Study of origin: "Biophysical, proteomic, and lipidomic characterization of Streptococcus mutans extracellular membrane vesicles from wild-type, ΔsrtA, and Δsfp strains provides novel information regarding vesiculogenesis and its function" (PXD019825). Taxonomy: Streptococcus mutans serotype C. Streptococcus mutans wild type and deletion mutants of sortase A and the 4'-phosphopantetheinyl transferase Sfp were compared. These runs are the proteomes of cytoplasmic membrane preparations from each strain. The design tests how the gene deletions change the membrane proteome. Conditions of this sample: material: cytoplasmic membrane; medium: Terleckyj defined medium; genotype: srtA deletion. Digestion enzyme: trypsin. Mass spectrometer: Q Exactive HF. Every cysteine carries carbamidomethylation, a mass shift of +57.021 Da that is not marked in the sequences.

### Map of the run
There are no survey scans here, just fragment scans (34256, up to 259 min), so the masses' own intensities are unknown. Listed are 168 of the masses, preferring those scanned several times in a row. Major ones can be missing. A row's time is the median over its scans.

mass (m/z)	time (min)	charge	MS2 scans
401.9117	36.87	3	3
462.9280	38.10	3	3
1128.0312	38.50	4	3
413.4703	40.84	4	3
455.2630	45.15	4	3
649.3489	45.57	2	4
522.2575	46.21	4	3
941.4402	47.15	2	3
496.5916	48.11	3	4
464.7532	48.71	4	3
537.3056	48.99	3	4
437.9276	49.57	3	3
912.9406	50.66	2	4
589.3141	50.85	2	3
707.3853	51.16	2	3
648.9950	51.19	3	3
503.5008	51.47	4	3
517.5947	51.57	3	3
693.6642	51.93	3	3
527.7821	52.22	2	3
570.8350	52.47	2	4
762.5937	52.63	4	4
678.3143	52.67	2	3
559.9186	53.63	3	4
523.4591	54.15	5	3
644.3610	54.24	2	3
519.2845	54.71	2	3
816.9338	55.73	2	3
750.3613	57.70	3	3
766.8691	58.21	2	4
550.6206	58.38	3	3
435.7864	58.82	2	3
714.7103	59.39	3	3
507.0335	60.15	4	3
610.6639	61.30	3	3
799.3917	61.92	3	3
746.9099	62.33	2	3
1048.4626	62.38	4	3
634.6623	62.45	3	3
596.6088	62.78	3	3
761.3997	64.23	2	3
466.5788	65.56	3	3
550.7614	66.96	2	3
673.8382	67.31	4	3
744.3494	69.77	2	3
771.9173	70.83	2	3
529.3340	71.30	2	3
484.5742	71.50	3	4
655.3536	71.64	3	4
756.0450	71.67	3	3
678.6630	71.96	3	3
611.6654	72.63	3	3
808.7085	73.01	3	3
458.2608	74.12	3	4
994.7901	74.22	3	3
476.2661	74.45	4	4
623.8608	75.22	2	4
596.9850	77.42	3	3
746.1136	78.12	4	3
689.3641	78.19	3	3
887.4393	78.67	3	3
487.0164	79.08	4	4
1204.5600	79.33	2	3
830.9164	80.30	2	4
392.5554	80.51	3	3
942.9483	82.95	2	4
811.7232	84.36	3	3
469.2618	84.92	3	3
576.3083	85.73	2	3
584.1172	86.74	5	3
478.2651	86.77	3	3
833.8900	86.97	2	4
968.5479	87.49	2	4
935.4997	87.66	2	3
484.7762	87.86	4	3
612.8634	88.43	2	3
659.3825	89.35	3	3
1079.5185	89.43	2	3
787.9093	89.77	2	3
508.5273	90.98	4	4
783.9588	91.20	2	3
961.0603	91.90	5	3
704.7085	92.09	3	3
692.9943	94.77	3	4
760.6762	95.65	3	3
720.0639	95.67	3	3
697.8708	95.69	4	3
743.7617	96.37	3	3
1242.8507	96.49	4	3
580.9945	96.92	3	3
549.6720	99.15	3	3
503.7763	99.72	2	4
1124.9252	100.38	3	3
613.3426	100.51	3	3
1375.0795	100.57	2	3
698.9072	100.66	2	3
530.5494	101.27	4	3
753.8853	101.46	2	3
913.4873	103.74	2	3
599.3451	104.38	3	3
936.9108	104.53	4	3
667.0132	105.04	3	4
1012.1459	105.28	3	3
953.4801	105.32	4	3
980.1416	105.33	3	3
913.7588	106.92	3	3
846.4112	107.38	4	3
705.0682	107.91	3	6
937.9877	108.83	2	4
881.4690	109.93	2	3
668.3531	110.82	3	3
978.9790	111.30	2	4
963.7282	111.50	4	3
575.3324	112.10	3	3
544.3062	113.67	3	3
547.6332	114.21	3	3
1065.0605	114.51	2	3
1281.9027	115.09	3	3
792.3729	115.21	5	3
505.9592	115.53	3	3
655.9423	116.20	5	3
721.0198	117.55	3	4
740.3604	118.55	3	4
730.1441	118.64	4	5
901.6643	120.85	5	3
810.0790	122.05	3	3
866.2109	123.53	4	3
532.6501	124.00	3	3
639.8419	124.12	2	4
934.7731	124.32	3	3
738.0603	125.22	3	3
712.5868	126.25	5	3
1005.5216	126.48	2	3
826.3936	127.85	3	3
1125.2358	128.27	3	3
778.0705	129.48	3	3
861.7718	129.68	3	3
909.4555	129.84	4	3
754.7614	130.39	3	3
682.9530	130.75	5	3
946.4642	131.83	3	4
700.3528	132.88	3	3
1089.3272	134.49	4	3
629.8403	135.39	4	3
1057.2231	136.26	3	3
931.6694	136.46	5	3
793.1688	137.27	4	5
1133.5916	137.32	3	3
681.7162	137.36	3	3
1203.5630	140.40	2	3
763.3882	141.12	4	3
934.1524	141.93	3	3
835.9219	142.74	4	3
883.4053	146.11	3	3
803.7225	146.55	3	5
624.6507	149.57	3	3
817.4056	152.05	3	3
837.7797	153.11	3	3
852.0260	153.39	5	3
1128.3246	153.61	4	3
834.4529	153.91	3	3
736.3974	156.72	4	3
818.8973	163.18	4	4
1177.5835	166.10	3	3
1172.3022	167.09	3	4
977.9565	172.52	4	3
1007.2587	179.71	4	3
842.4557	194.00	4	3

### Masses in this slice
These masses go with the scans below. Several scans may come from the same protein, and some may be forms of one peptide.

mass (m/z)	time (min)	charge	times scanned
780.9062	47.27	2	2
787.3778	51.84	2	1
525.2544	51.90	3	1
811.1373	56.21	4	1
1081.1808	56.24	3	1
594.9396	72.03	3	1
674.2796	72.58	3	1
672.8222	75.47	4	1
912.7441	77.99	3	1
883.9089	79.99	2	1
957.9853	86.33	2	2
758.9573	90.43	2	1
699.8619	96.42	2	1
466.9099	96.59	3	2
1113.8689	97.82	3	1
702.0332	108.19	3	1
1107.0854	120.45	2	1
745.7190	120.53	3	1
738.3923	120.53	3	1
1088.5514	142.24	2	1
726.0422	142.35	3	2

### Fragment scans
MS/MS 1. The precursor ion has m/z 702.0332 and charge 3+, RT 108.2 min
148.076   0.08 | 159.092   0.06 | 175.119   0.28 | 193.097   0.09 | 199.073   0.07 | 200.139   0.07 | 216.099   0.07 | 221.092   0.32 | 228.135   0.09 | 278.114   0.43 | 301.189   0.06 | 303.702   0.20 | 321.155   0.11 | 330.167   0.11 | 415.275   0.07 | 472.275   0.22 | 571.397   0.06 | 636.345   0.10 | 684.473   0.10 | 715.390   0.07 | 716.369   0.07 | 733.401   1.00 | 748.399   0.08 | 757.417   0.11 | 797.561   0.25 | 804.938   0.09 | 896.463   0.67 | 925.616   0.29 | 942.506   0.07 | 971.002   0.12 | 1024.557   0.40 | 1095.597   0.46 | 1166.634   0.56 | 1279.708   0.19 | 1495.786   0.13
Putative IDs:
  YGGAFLSELAAKYPSIFNR - 0.99
Source protein: Glucosyltransferase-S (gtfD, P49331)
Annotated peaks:
y1 175.12
a2 193.10
AK internal 200.14
b2 221.09
b3 278.11
LSE internal 330.17
y5 636.35
y6-H2O 715.39
y6-NH3 716.37
y6 733.40
y13(2+) 748.40
y14(2+) 804.94
y7 896.46
y17(2+) 942.51
y8 1024.56
y9 1095.60
y10 1166.63
y11 1279.71
y13 1495.79

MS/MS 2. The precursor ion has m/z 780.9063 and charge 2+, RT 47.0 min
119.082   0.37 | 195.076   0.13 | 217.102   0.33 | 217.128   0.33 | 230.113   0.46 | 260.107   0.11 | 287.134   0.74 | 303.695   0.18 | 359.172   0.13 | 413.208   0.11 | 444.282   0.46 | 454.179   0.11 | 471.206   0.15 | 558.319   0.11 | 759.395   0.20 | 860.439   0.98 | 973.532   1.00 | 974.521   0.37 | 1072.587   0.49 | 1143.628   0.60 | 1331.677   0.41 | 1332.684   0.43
Putative IDs:
  TQGMAVITSNNPSLK - 0.99
Source protein: Glucosyltransferase-S (gtfD, P49331)
Annotated peaks:
b2 230.11
GMA internal 260.11
b3 287.13
GMAV internal 359.17
y4 444.28
b5-H2O 471.21
y5 558.32
y7 759.40
y8 860.44
y9 973.53
y10 1072.59
y11 1143.63
y13 1331.68
y13 13C 1332.68

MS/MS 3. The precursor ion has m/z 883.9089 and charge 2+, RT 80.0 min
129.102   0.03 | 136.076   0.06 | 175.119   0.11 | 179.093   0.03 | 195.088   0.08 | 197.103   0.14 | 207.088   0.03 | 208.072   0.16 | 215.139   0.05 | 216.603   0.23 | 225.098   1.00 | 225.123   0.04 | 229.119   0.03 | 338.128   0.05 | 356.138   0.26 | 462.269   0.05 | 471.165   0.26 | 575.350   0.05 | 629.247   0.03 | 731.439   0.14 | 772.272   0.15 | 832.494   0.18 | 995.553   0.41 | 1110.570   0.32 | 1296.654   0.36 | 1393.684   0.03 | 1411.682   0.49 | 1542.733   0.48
Putative IDs:
  SHMDWDYTGVLTSVR - 0.99
Source protein: Glucosyltransferase-S (gtfD, P49331)
Annotated peaks:
Imm-Y 136.08
y1 175.12
a2 197.10
b2-H2O 207.09
LT internal 215.14
b2 225.10
b3-H2O 338.13
b3 356.14
y4 462.27
b4 471.17
y5 575.35
y7 731.44
b6 772.27
y8 832.49
y9 995.55
y10 1110.57
y11 1296.65
y12-H2O 1393.68
y12 1411.68
y13 1542.73

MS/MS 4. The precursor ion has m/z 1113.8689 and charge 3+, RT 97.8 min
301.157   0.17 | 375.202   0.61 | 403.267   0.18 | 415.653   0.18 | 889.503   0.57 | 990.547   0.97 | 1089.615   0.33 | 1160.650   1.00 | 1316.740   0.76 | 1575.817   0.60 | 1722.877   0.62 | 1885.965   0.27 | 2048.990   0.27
Putative IDs:
  NIFATDSQNNWYYFGSDGVAVTGSQTIAGKK - 0.90
Source protein: Glucosyltransferase-S (gtfD, P49331)
Annotated peaks:
b3 375.20
y4 403.27
y9 889.50
y10 990.55
y11 1089.62
y12 1160.65
y14 1316.74
y17 1575.82
y18 1722.88
y19 1885.97
y20 2048.99

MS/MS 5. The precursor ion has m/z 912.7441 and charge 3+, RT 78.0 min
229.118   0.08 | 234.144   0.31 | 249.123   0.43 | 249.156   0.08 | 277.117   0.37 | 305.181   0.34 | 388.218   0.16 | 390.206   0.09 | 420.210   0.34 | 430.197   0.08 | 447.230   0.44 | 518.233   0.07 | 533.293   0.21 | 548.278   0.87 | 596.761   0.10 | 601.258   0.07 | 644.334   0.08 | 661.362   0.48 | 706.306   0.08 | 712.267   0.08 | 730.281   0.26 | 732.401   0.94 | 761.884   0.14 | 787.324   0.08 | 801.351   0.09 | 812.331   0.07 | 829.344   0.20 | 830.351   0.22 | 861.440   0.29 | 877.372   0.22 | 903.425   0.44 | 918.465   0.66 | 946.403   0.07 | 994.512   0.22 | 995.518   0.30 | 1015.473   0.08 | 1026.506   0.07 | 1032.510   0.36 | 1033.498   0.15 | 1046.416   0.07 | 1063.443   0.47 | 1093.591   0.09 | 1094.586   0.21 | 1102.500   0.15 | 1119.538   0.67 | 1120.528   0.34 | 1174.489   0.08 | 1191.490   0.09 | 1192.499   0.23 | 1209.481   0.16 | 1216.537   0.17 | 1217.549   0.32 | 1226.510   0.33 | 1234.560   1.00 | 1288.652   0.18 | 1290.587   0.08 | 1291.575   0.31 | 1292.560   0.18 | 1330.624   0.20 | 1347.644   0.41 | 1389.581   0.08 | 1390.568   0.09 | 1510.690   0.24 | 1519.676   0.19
Putative IDs:
  FEADKDGNWYYLDSNGEALTGSQR - 0.99
Source protein: Glucosyltransferase-S (gtfD, P49331)
Annotated peaks:
LD internal 229.12
a2 249.12
b2 277.12
y3 390.21
y4-NH3 430.20
y4 447.23
y5 548.28
y6-NH3 644.33
y6 661.36
b6 706.31
y7 732.40
y8 861.44
b8 877.37
y9 918.47
y10-NH3 1015.47
y10 1032.51
b9-NH3 1046.42
b9 1063.44
y11-NH3 1102.50
y11 1119.54
b10-NH3 1209.48
y12-H2O 1216.54
b10 1226.51
y12 1234.56
y13-NH3 1330.62
y13 1347.64
b11 1389.58
y14 1510.69
Another precursor seems to contribute: EGDSFGHVYQAVIDASK, 2+, precursor 911.93. Ions: y2 234.14, y3 305.18, y4 420.21, y5 533.29, b7 730.28, b8 829.34, y10 1093.59

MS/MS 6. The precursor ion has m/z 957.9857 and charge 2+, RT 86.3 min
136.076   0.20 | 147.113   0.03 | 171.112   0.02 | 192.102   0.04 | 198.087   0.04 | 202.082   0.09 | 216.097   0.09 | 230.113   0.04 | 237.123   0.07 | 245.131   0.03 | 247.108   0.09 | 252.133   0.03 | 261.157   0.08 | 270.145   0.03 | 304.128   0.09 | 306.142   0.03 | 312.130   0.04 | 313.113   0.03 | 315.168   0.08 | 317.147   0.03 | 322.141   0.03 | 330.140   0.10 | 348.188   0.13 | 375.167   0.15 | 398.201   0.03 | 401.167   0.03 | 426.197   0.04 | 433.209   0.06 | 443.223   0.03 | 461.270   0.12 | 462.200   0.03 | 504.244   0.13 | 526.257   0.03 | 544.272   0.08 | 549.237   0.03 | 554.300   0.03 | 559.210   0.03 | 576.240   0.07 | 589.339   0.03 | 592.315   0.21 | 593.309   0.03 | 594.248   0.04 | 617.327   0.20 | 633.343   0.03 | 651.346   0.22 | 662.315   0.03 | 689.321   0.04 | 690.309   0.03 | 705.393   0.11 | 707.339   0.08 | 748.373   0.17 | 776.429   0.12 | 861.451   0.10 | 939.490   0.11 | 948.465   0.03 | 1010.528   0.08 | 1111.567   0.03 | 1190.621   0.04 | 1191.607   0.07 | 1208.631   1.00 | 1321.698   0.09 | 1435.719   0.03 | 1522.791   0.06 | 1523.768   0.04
Putative IDs:
  YTQSNIPTAYALMLSNK - 0.99
Source protein: Glucosyltransferase-S (gtfD, P49331)
Annotated peaks:
Imm-Y 136.08
y1 147.11
QS-H2O internal 198.09
SN internal 202.08
QS internal 216.10
TQ internal 230.11
a2 237.12
LM internal 245.13
b2-H2O 247.11
PTA-H2O internal 252.13
y2 261.16
PTA internal 270.15
AYA internal 306.14
QSN-H2O internal 312.13
SNI internal 315.17
TQS internal 317.15
QSN internal 330.14
y3 348.19
b3-H2O 375.17
PTAY internal 433.21
QSNI internal 443.22
y4 461.27
b4-H2O 462.20
PTAYA internal 504.24
b5-H2O 576.24
y5 592.32
b5 594.25
PTAYAL internal 617.33
b6-H2O 689.32
b6-NH3 690.31
y6 705.39
b6 707.34
y7 776.43
y8 939.49
y9 1010.53
y10 1111.57
y11-H2O 1190.62
y11-NH3 1191.61
y11 1208.63
y12 1321.70
y14 1522.79

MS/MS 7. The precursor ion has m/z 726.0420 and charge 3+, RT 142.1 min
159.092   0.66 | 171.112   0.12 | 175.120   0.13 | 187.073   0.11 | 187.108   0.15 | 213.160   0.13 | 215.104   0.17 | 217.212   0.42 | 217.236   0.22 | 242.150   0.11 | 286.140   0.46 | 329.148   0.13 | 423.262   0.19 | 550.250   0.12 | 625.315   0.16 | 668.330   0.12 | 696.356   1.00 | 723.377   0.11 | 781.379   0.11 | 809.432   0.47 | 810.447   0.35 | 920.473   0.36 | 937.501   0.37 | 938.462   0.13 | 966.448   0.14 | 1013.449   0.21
Putative IDs:
  VDAVDNVNADLLQIASDYLK - 0.90
Source protein: Glucosyltransferase-S (gtfD, P49331)
Annotated peaks:
AV internal 171.11
DA internal 187.07
a2 187.11
b2 215.10
LQ internal 242.15
b3 286.14
VDN internal 329.15
y3 423.26
y5 625.32
y6 696.36
y13-H2O(2+) 723.38
y7 809.43
y8-NH3 920.47
y8 937.50
b10 1013.45

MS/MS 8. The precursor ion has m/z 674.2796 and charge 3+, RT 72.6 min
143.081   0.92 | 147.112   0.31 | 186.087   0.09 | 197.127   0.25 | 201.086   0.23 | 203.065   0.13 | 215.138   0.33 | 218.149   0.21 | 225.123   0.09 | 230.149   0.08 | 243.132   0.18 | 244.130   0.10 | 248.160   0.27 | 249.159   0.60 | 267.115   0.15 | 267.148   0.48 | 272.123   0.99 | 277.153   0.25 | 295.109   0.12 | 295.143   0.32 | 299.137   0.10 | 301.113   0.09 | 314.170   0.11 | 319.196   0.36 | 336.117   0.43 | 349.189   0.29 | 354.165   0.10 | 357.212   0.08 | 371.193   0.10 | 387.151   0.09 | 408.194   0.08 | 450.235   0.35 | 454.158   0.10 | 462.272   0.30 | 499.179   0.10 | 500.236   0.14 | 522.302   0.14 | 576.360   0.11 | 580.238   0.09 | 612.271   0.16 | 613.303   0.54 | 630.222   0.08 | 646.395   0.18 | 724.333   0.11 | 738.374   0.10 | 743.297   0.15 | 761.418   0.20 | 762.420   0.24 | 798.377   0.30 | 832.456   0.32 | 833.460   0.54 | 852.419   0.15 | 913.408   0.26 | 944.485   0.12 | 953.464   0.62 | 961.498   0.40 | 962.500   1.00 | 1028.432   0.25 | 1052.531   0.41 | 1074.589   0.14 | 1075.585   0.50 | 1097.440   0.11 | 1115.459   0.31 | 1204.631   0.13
Putative IDs:
  LYYGDMYSDDGQYMATK - 0.99
Source protein: Glucosyltransferase-S (gtfD, P49331)
Annotated peaks:
y1 147.11
y2-H2O 230.15
y2 248.16
a2 249.16
b2 277.15
DGQ internal 301.11
y3 319.20
YGD internal 336.12
y4 450.24
YYGD internal 499.18
b5 612.27
y5 613.30
y6-NH3 724.33
b6 743.30
y7 798.38
y8 913.41
y9 1028.43
y10-H2O 1097.44
y10 1115.46
Another precursor seems to contribute: AAEIEADAILMAK, 2+, precursor 673.36. Ions: b2 143.08, y2 218.15, b3 272.12, y3 349.19, y4 462.27, y6 646.40, y7 761.42, y8 832.46, y9 961.50, y10 1074.59

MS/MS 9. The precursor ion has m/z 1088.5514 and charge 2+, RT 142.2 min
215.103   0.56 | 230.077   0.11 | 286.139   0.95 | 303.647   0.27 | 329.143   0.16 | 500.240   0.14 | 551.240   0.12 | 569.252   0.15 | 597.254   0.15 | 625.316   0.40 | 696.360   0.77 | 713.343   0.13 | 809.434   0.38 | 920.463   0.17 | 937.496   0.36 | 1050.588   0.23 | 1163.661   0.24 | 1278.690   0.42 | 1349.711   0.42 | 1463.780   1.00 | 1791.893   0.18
Same neutral mass as scan 7, in a different charge state and at about the same time. The peaks in common include that scan's b2, b3, y5, y6, y7 and y8.
Putative IDs:
  VDAVDNVNADLLQIASDYLK - 0.90
Source protein: Glucosyltransferase-S (gtfD, P49331)
Annotated peaks:
b2 215.10
DN internal 230.08
b3 286.14
VDN internal 329.14
b5 500.24
b6-NH3 597.25
y5 625.32
y6 696.36
b7 713.34
y7 809.43
y8-NH3 920.46
y8 937.50
y9 1050.59
y10 1163.66
y11 1278.69
y12 1349.71
y13 1463.78
y16 1791.89

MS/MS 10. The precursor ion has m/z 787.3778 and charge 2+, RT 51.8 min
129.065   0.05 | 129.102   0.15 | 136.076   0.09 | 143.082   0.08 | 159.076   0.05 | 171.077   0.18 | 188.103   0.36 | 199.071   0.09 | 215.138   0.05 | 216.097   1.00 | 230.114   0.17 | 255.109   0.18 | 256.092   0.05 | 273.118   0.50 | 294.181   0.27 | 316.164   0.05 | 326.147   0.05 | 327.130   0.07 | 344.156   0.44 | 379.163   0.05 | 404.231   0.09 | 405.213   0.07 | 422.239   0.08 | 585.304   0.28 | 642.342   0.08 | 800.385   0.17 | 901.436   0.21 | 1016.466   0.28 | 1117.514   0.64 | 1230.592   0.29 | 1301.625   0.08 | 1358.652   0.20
Putative IDs:
  NTGALTDTSQYQFK - 0.99
Source protein: Glucosyltransferase-S (gtfD, P49331)
Annotated peaks:
GA internal 129.07
y1-H2O 129.10
Imm-Y 136.08
TG internal 159.08
a2 188.10
b2-NH3 199.07
LT internal 215.14
b2 216.10
TGA internal 230.11
b3-H2O 255.11
b3-NH3 256.09
b3 273.12
y2 294.18
b4-H2O 326.15
b4-NH3 327.13
b4 344.16
SQY internal 379.16
y3-H2O 404.23
y3-NH3 405.21
y3 422.24
y4 585.30
y6 800.39
y7 901.44
y8 1016.47
y9 1117.51
y10 1230.59
y11 1301.63
y12 1358.65

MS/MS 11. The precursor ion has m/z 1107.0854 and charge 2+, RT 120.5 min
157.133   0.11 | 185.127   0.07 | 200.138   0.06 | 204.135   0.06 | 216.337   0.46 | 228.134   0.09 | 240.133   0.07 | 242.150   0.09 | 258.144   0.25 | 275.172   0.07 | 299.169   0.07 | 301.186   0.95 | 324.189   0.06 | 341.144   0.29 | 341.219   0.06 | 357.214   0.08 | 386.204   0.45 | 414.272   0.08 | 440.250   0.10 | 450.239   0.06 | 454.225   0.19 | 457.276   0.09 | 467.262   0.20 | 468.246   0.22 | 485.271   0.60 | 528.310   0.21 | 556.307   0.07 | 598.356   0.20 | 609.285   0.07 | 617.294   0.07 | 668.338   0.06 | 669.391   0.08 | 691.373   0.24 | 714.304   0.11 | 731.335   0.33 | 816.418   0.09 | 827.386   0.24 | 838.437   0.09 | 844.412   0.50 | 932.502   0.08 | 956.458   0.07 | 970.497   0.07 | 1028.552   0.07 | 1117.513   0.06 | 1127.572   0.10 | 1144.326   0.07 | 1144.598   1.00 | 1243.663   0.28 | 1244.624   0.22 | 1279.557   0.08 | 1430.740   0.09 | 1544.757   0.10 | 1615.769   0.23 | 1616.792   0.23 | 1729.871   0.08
Putative IDs:
  SGIQVIADWVPDQIYNLPGK - 0.99
Source protein: Glucosyltransferase-S (gtfD, P49331)
Annotated peaks:
IA-CO internal 157.13
IA internal 185.13
QV-CO internal 200.14
y2 204.14
QV internal 228.13
b3-H2O 240.13
IQ internal 242.15
b3 258.14
GIQ internal 299.17
y3 301.19
PDQ internal 341.14
IQV internal 341.22
b4 386.20
y4 414.27
PDQI internal 454.23
a5 457.28
b5-H2O 467.26
b5-NH3 468.25
b5 485.27
y5 528.31
b6 598.36
PDQIY internal 617.29
b7 669.39
y6 691.37
PDQIYN internal 731.34
b9 970.50
y10-NH3 1127.57
y10 1144.60
y11 1243.66
y13 1544.76

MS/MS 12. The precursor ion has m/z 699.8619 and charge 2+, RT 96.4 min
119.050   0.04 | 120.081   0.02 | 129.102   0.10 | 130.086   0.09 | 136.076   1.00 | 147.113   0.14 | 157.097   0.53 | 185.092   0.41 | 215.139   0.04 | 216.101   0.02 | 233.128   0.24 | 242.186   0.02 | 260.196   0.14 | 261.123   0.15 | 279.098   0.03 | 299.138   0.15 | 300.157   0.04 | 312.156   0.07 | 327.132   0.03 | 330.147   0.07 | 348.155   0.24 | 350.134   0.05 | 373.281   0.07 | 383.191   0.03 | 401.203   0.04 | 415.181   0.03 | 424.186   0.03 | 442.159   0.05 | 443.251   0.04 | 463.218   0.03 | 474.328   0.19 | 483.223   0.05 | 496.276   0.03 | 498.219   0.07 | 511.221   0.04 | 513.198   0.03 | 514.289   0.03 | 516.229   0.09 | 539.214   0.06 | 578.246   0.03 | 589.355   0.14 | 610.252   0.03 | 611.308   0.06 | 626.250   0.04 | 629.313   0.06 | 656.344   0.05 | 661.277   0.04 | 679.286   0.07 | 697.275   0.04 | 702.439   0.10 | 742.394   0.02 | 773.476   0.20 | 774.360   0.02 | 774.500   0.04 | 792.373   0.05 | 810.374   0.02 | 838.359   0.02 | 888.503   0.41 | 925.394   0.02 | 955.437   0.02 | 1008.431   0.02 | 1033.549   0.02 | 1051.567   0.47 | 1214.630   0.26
Putative IDs:
  SPYYDAIDTLLK - 0.99
Source protein: Glucosyltransferase-S (gtfD, P49331)
Annotated peaks:
y1-H2O 129.10
y1-NH3 130.09
Imm-Y 136.08
y1 147.11
a2 157.10
b2 185.09
TL internal 215.14
PY-CO internal 233.13
y2-H2O 242.19
y2 260.20
PY internal 261.12
YD internal 279.10
YY-CO internal 299.14
DAI internal 300.16
YY internal 327.13
b3-H2O 330.15
b3 348.16
YDA internal 350.13
y3 373.28
AIDT internal 401.20
DAID internal 415.18
PYY internal 424.19
YYD internal 442.16
IDTL internal 443.25
YDAI internal 463.22
y4 474.33
a4 483.22
b4 511.22
YYDA internal 513.20
PYYD internal 539.21
y5 589.36
PYYDA internal 610.25
b5 626.25
y11(2+) 656.34
y6 702.44
y7 773.48
b7 810.37
y8 888.50
b8 925.39
b9-H2O 1008.43
y9-H2O 1033.55
y9 1051.57
y10 1214.63

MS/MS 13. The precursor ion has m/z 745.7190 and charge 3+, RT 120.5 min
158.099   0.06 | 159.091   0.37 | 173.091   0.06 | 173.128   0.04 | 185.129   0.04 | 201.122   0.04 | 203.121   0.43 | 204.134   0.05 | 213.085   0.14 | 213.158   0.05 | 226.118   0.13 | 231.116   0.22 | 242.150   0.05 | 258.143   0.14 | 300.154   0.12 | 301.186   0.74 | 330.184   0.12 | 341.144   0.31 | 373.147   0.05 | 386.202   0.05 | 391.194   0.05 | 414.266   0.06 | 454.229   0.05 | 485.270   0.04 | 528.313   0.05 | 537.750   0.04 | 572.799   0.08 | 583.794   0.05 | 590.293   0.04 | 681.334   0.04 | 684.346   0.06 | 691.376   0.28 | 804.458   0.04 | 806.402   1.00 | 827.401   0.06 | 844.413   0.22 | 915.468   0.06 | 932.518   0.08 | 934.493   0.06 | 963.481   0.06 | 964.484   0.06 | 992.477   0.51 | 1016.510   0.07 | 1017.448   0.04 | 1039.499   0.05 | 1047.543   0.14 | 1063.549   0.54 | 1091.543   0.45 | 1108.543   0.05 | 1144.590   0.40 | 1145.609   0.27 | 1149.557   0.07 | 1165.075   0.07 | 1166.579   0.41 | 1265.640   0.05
Compared with scan 11, this peptide measures about 21.98 Da heavier. Shared peaks include scan 11's b4, b5, y2, y3, y4, y5, y6 and y10. Shifted by that mass: that scan's b9 to 992.48.
Putative IDs:
  SGIQVIADWVPDQIYNLPGK, carrying a sodium ion in place of a proton (+21.982 Da) at an undetermined site - 0.90
Source protein: Glucosyltransferase-S (gtfD, P49331)
Annotated peaks:
Imm-W 159.09
IA internal 185.13
y2 204.13
PD internal 213.09
VI internal 213.16
IQ internal 242.15
b3 258.14
y3 301.19
PDQ internal 341.14
b4 386.20
IYN internal 391.19
y4 414.27
PDQI internal 454.23
b5 485.27
y5 528.31
y10(2+) 572.80
y6 691.38
y7 804.46
b8 806.40
y8 932.52
a9 964.48
b9 992.48
y9 1047.54
a10 1063.55
b10 1091.54
y10 1144.59

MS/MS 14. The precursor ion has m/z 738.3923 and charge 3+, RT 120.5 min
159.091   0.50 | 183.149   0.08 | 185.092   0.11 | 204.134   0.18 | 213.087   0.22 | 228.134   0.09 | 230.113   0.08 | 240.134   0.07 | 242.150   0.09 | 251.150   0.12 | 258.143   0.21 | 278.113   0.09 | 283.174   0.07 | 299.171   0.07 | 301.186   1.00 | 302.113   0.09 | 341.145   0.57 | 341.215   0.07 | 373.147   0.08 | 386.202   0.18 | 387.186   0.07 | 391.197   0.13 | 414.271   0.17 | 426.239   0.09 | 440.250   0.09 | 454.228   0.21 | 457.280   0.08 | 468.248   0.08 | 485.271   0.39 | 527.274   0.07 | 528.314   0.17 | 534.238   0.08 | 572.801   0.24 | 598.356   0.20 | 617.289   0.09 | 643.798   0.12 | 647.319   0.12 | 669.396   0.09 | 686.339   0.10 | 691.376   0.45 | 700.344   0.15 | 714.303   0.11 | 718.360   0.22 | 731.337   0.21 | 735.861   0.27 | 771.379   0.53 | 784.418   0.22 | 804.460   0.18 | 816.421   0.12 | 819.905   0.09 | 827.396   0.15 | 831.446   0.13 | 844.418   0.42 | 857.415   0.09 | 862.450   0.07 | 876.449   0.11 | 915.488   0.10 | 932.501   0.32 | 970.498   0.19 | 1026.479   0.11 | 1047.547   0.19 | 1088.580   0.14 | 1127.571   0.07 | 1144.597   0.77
The same neutral mass as scan 11, at another charge and at about the same time. The peaks in common include scan 11's b7, b9, y2, y3, y4, y5, y6 and y10.
Putative IDs:
  SGIQVIADWVPDQIYNLPGK - 0.99
Source protein: Glucosyltransferase-S (gtfD, P49331)
Annotated peaks:
Imm-W 159.09
PD-CO internal 185.09
y2 204.13
PD internal 213.09
QV internal 228.13
b3-H2O 240.13
IQ internal 242.15
b3 258.14
YN internal 278.11
y3-H2O 283.17
GIQ internal 299.17
y3 301.19
DW internal 302.11
PDQ internal 341.15
ADW internal 373.15
b4 386.20
IYN internal 391.20
y4 414.27
PDQI internal 454.23
b5-NH3 468.25
b5 485.27
y5 528.31
y10(2+) 572.80
b6 598.36
PDQIY internal 617.29
b7 669.40
y6 691.38
PDQIYN internal 731.34
b8 784.42
y7 804.46
y8-NH3 915.49
b9 970.50
y9 1047.55
y10-NH3 1127.57
y10 1144.60
Another precursor seems to contribute: HLEFFNTHPYIAAPILGVTLALEEEK, 4+, precursor 738.89. Ions: b2 251.15, y4 534.24, y5 647.32, y6 718.36, y7 831.45, b8 1026.48, y10 1088.58

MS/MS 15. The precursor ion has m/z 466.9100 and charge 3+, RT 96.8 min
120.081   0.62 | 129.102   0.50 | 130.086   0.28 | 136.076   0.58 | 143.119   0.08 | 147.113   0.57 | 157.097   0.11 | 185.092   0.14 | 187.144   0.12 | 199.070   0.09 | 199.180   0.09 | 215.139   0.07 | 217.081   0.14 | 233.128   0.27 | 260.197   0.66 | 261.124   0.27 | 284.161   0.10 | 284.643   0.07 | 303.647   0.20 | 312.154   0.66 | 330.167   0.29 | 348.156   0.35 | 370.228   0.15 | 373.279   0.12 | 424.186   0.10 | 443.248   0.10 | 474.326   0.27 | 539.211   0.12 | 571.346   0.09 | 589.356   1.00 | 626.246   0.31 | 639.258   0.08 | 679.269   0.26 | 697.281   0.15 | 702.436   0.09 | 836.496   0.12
The same neutral mass as scan 12, in a different charge state and at about the same time. Shared peaks include that scan's b3, b5, y1, y2, y3, y4, y5 and y6.
Putative IDs:
  SPYYDAIDTLLK - 0.99
Source protein: Glucosyltransferase-S (gtfD, P49331)
Annotated peaks:
y1-H2O 129.10
y1-NH3 130.09
Imm-Y 136.08
y1 147.11
a2 157.10
b2 185.09
y3(2+) 187.14
DT-H2O internal 199.07
TL internal 215.14
DT internal 217.08
PY-CO internal 233.13
y2 260.20
PY internal 261.12
IDT-H2O internal 312.15
IDT internal 330.17
b3 348.16
y3 373.28
PYY internal 424.19
IDTL internal 443.25
y4 474.33
PYYD internal 539.21
y5-H2O 571.35
y5 589.36
b5 626.25
b6-H2O 679.27
b6 697.28
y6 702.44

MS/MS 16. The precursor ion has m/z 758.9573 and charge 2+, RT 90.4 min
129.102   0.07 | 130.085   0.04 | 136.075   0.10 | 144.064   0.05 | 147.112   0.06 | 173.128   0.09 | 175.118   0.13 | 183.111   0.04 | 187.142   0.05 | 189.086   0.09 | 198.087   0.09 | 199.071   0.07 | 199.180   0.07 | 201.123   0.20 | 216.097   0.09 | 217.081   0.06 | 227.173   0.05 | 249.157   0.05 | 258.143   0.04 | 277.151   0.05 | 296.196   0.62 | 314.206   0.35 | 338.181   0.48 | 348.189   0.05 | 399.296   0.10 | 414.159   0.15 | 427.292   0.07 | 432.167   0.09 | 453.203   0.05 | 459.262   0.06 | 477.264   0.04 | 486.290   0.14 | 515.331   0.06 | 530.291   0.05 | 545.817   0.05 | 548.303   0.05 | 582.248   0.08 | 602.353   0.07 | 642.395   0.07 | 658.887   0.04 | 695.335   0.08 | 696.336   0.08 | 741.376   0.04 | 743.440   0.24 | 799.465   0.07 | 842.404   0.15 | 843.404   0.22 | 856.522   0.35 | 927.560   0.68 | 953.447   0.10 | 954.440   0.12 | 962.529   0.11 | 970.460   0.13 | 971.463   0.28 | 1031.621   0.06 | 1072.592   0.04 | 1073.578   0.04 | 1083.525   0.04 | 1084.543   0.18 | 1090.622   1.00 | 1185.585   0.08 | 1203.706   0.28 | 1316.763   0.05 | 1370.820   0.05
Putative IDs:
  LSLLYALTRPLEK - 0.99
Source protein: Glucosyltransferase-S (gtfD, P49331)
Annotated peaks:
y1-H2O 129.10
y1-NH3 130.09
Imm-Y 136.08
y1 147.11
a2 173.13
b2-H2O 183.11
LL-CO internal 199.18
b2 201.12
LL internal 227.17
LY-CO internal 249.16
y2-H2O 258.14
LY internal 277.15
b3-H2O 296.20
b3 314.21
LYA internal 348.19
a4 399.30
b4 427.29
y4 486.29
y9(2+) 545.82
y10(2+) 602.35
y5 642.40
y6 743.44
y7 856.52
y8 927.56
b9 1031.62
y9 1090.62
y10 1203.71
Another precursor seems to contribute: DTNTLQFIEDYR, 2+, precursor 757.86. Ions: y1 175.12, b2 217.08, y2 338.18, y4 582.25, y5 695.34, y6 842.40, y7 970.46

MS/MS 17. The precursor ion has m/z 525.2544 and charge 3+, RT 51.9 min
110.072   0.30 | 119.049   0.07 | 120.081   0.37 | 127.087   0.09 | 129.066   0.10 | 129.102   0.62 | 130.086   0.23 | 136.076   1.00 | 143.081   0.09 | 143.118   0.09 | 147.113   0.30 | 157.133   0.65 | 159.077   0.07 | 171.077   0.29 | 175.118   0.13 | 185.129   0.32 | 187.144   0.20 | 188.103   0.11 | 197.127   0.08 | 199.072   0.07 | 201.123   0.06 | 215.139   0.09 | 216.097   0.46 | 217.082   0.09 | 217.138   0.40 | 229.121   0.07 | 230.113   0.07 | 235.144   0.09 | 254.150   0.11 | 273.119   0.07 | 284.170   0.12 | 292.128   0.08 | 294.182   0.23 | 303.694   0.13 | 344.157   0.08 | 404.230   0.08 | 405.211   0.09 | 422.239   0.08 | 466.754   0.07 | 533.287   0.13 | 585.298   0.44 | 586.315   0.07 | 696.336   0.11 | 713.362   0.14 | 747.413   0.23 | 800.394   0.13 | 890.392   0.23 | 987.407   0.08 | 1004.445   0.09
The same neutral mass as scan 10, at another charge and at about the same time. Shared peaks include scan 10's b2, b3, b4, y2, y3, y4 and y6.
Putative IDs:
  NTGALTDTSQYQFK - 0.99
Source protein: Glucosyltransferase-S (gtfD, P49331)
Annotated peaks:
Imm-F 120.08
GA internal 129.07
y1-H2O 129.10
y1-NH3 130.09
Imm-Y 136.08
y1 147.11
AL-CO internal 157.13
TG internal 159.08
AL internal 185.13
LT-CO internal 187.14
a2 188.10
LT-H2O internal 197.13
b2-NH3 199.07
LT internal 215.14
b2 216.10
TD internal 217.08
TGA internal 230.11
b3 273.12
QY internal 292.13
y2 294.18
b4 344.16
y3-H2O 404.23
y3-NH3 405.21
y3 422.24
y4 585.30
y5-NH3 696.34
y5 713.36
y6 800.39

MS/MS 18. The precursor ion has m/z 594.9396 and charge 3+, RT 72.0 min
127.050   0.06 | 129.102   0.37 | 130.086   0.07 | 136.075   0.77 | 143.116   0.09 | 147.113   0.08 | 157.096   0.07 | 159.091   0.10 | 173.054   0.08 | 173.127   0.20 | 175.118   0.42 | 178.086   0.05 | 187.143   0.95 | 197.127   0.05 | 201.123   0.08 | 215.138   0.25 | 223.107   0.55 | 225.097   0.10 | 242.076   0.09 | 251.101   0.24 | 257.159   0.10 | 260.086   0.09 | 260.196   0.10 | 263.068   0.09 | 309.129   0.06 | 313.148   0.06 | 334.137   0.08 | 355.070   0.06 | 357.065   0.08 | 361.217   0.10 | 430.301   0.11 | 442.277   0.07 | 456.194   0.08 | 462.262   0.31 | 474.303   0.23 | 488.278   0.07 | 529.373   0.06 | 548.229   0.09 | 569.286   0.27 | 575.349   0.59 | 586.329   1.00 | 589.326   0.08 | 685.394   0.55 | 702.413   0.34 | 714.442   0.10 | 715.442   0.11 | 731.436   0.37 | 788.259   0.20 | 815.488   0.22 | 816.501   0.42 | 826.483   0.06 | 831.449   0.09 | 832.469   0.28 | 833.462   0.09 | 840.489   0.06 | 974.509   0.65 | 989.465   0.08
Relative to scan 3, the neutral mass is about 15.99 Da heavier. Recurring here: that scan's b2, y1, y4, y5 and y7. Shifted by that mass: that scan's b6 to 788.26.
Putative IDs:
  SHM[Oxidation]DWDYTGVLTSVR - 0.99
Source protein: Glucosyltransferase-S (gtfD, P49331)
Annotated peaks:
Imm-Y 136.08
Imm-W 159.09
y1 175.12
b2 225.10
y2-NH3 257.16
y3 361.22
y4 462.26
y5 575.35
y7 731.44
b6 788.26

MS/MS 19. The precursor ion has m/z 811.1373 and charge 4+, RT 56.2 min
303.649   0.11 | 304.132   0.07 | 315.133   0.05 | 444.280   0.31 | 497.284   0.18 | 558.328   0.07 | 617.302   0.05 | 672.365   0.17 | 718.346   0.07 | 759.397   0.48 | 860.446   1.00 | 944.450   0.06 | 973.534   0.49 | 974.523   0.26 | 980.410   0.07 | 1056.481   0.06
Compared with scan 2, the neutral mass is about 1680.72 Da heavier. Recurring here: that scan's y4, y5, y7, y8 and y9.
Putative IDs:
  YGTGANEATDQGSEATKTQGMAVITSNNPSLK - 0.60
  something unlisted - 0.40
Source protein: Glucosyltransferase-S (gtfD, P49331), if the peptide is right
Annotated peaks:
b3-H2O 304.13
y4 444.28
y5 558.33
y6 672.37
y7 759.40
y8 860.45
y9 973.53
b10 980.41

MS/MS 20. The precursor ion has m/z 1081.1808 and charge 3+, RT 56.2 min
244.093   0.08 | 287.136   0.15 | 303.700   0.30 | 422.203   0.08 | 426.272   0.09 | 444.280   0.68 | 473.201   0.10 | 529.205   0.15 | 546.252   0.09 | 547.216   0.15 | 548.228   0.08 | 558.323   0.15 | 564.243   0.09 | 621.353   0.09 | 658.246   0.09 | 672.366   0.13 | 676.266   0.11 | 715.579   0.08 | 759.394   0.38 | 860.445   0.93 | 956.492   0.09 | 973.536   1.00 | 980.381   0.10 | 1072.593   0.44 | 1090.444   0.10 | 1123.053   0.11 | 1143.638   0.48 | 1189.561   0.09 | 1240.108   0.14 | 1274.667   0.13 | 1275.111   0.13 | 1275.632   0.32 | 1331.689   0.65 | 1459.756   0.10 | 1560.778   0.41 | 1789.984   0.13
Relative to scan 2, the neutral mass is about 1680.72 Da heavier. The peaks in common include scan 2's y4, y5, y7, y8, y9, y10, y11 and y13.
Putative IDs:
  YGTGANEATDQGSEATKTQGMAVITSNNPSLK - 0.90
Source protein: Glucosyltransferase-S (gtfD, P49331)
Annotated peaks:
NE internal 244.09
TQG internal 287.14
y4-H2O 426.27
y4 444.28
b6-NH3 547.22
y5 558.32
b6 564.24
y6 672.37
b7-NH3 676.27
y7 759.39
y8 860.45
y9-NH3 956.49
y9 973.54
b10 980.38
y10 1072.59
b11-H2O 1090.44
y22-NH3(2+) 1123.05
y11 1143.64
y12 1274.67
y25(2+) 1275.11
y13 1331.69
y14 1459.76
y15 1560.78

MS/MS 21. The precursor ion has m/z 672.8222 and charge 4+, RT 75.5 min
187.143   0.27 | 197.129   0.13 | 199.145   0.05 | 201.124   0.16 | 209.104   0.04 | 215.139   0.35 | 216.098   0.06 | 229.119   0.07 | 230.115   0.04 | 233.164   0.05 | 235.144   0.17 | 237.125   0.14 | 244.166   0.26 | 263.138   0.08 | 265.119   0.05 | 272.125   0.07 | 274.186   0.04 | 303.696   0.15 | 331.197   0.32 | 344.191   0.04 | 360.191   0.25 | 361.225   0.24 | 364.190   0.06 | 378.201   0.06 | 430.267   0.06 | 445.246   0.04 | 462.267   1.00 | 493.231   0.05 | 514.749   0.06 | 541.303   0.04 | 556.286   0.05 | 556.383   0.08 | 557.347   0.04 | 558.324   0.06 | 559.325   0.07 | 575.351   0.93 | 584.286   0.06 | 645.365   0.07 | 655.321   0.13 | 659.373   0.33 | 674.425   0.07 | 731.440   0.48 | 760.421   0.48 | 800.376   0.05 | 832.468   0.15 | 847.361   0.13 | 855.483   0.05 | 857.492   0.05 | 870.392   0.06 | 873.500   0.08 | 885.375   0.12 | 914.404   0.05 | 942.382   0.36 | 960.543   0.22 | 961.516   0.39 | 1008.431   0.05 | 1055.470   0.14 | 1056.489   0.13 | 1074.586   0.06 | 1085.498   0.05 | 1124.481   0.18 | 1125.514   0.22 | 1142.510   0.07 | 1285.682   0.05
Compared with scan 18, the neutral mass is about 905.46 Da heavier. The peaks in common include scan 18's y4, y5 and y7.
Putative IDs:
  ITYVEGDKSHM[Oxidation]DWDYTGVLTSVR - 0.90
Source protein: Glucosyltransferase-S (gtfD, P49331)
Annotated peaks:
a2 187.14
b2-H2O 197.13
VE-CO internal 201.12
b2 215.14
VE internal 229.12
YV-CO internal 235.14
TY-CO internal 237.13
YV internal 263.14
TY internal 265.12
y2 274.19
y3-NH3 344.19
b3-H2O 360.19
TYV internal 364.19
b3 378.20
y4 462.27
TYVE internal 493.23
y5-NH3 558.32
y5 575.35
y6 674.43
y7 731.44
b14(2+) 847.36

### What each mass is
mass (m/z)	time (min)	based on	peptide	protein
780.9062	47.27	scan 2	TQGMAVITSNNPSLK	gtfD
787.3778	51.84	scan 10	NTGALTDTSQYQFK	gtfD
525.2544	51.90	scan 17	NTGALTDTSQYQFK	gtfD
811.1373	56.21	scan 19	YGTGANEATDQGSEATKTQGMAVITSNNPSLK (uncertain)	gtfD, if the peptide is right
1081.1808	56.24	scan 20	YGTGANEATDQGSEATKTQGMAVITSNNPSLK	gtfD
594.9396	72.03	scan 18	SHM[Oxidation]DWDYTGVLTSVR	gtfD
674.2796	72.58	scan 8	LYYGDMYSDDGQYMATK	gtfD
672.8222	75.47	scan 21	ITYVEGDKSHM[Oxidation]DWDYTGVLTSVR	gtfD
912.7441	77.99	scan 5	FEADKDGNWYYLDSNGEALTGSQR	gtfD
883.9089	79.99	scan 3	SHMDWDYTGVLTSVR	gtfD
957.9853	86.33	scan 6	YTQSNIPTAYALMLSNK	gtfD
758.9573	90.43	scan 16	LSLLYALTRPLEK	gtfD
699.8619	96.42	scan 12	SPYYDAIDTLLK	gtfD
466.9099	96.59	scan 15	SPYYDAIDTLLK	gtfD
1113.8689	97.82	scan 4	NIFATDSQNNWYYFGSDGVAVTGSQTIAGKK	gtfD
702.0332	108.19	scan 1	YGGAFLSELAAKYPSIFNR	gtfD
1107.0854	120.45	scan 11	SGIQVIADWVPDQIYNLPGK	gtfD
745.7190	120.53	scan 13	SGIQVIADWVPDQIYNLPGK + a sodium ion in place of a proton (+21.982 Da) (site open)	gtfD
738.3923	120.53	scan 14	SGIQVIADWVPDQIYNLPGK	gtfD
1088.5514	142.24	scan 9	VDAVDNVNADLLQIASDYLK	gtfD
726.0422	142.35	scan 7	VDAVDNVNADLLQIASDYLK	gtfD

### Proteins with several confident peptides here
- Scans 1, 2, 3, 4, 5, 6, 7, 8, 9, 10, 11, 12, 13, 14, 15, 16, 17, 18, 20 and 21: 14 peptides of Glucosyltransferase-S (gtfD, P49331). These scans cover residues 208-221, 464-483, 529-541, 631-647, 653-681, 695-749, 953-972, 1012-1030, 1311-1341 and 1377-1400 of its 1462 residues. Scan 19 may belong here too.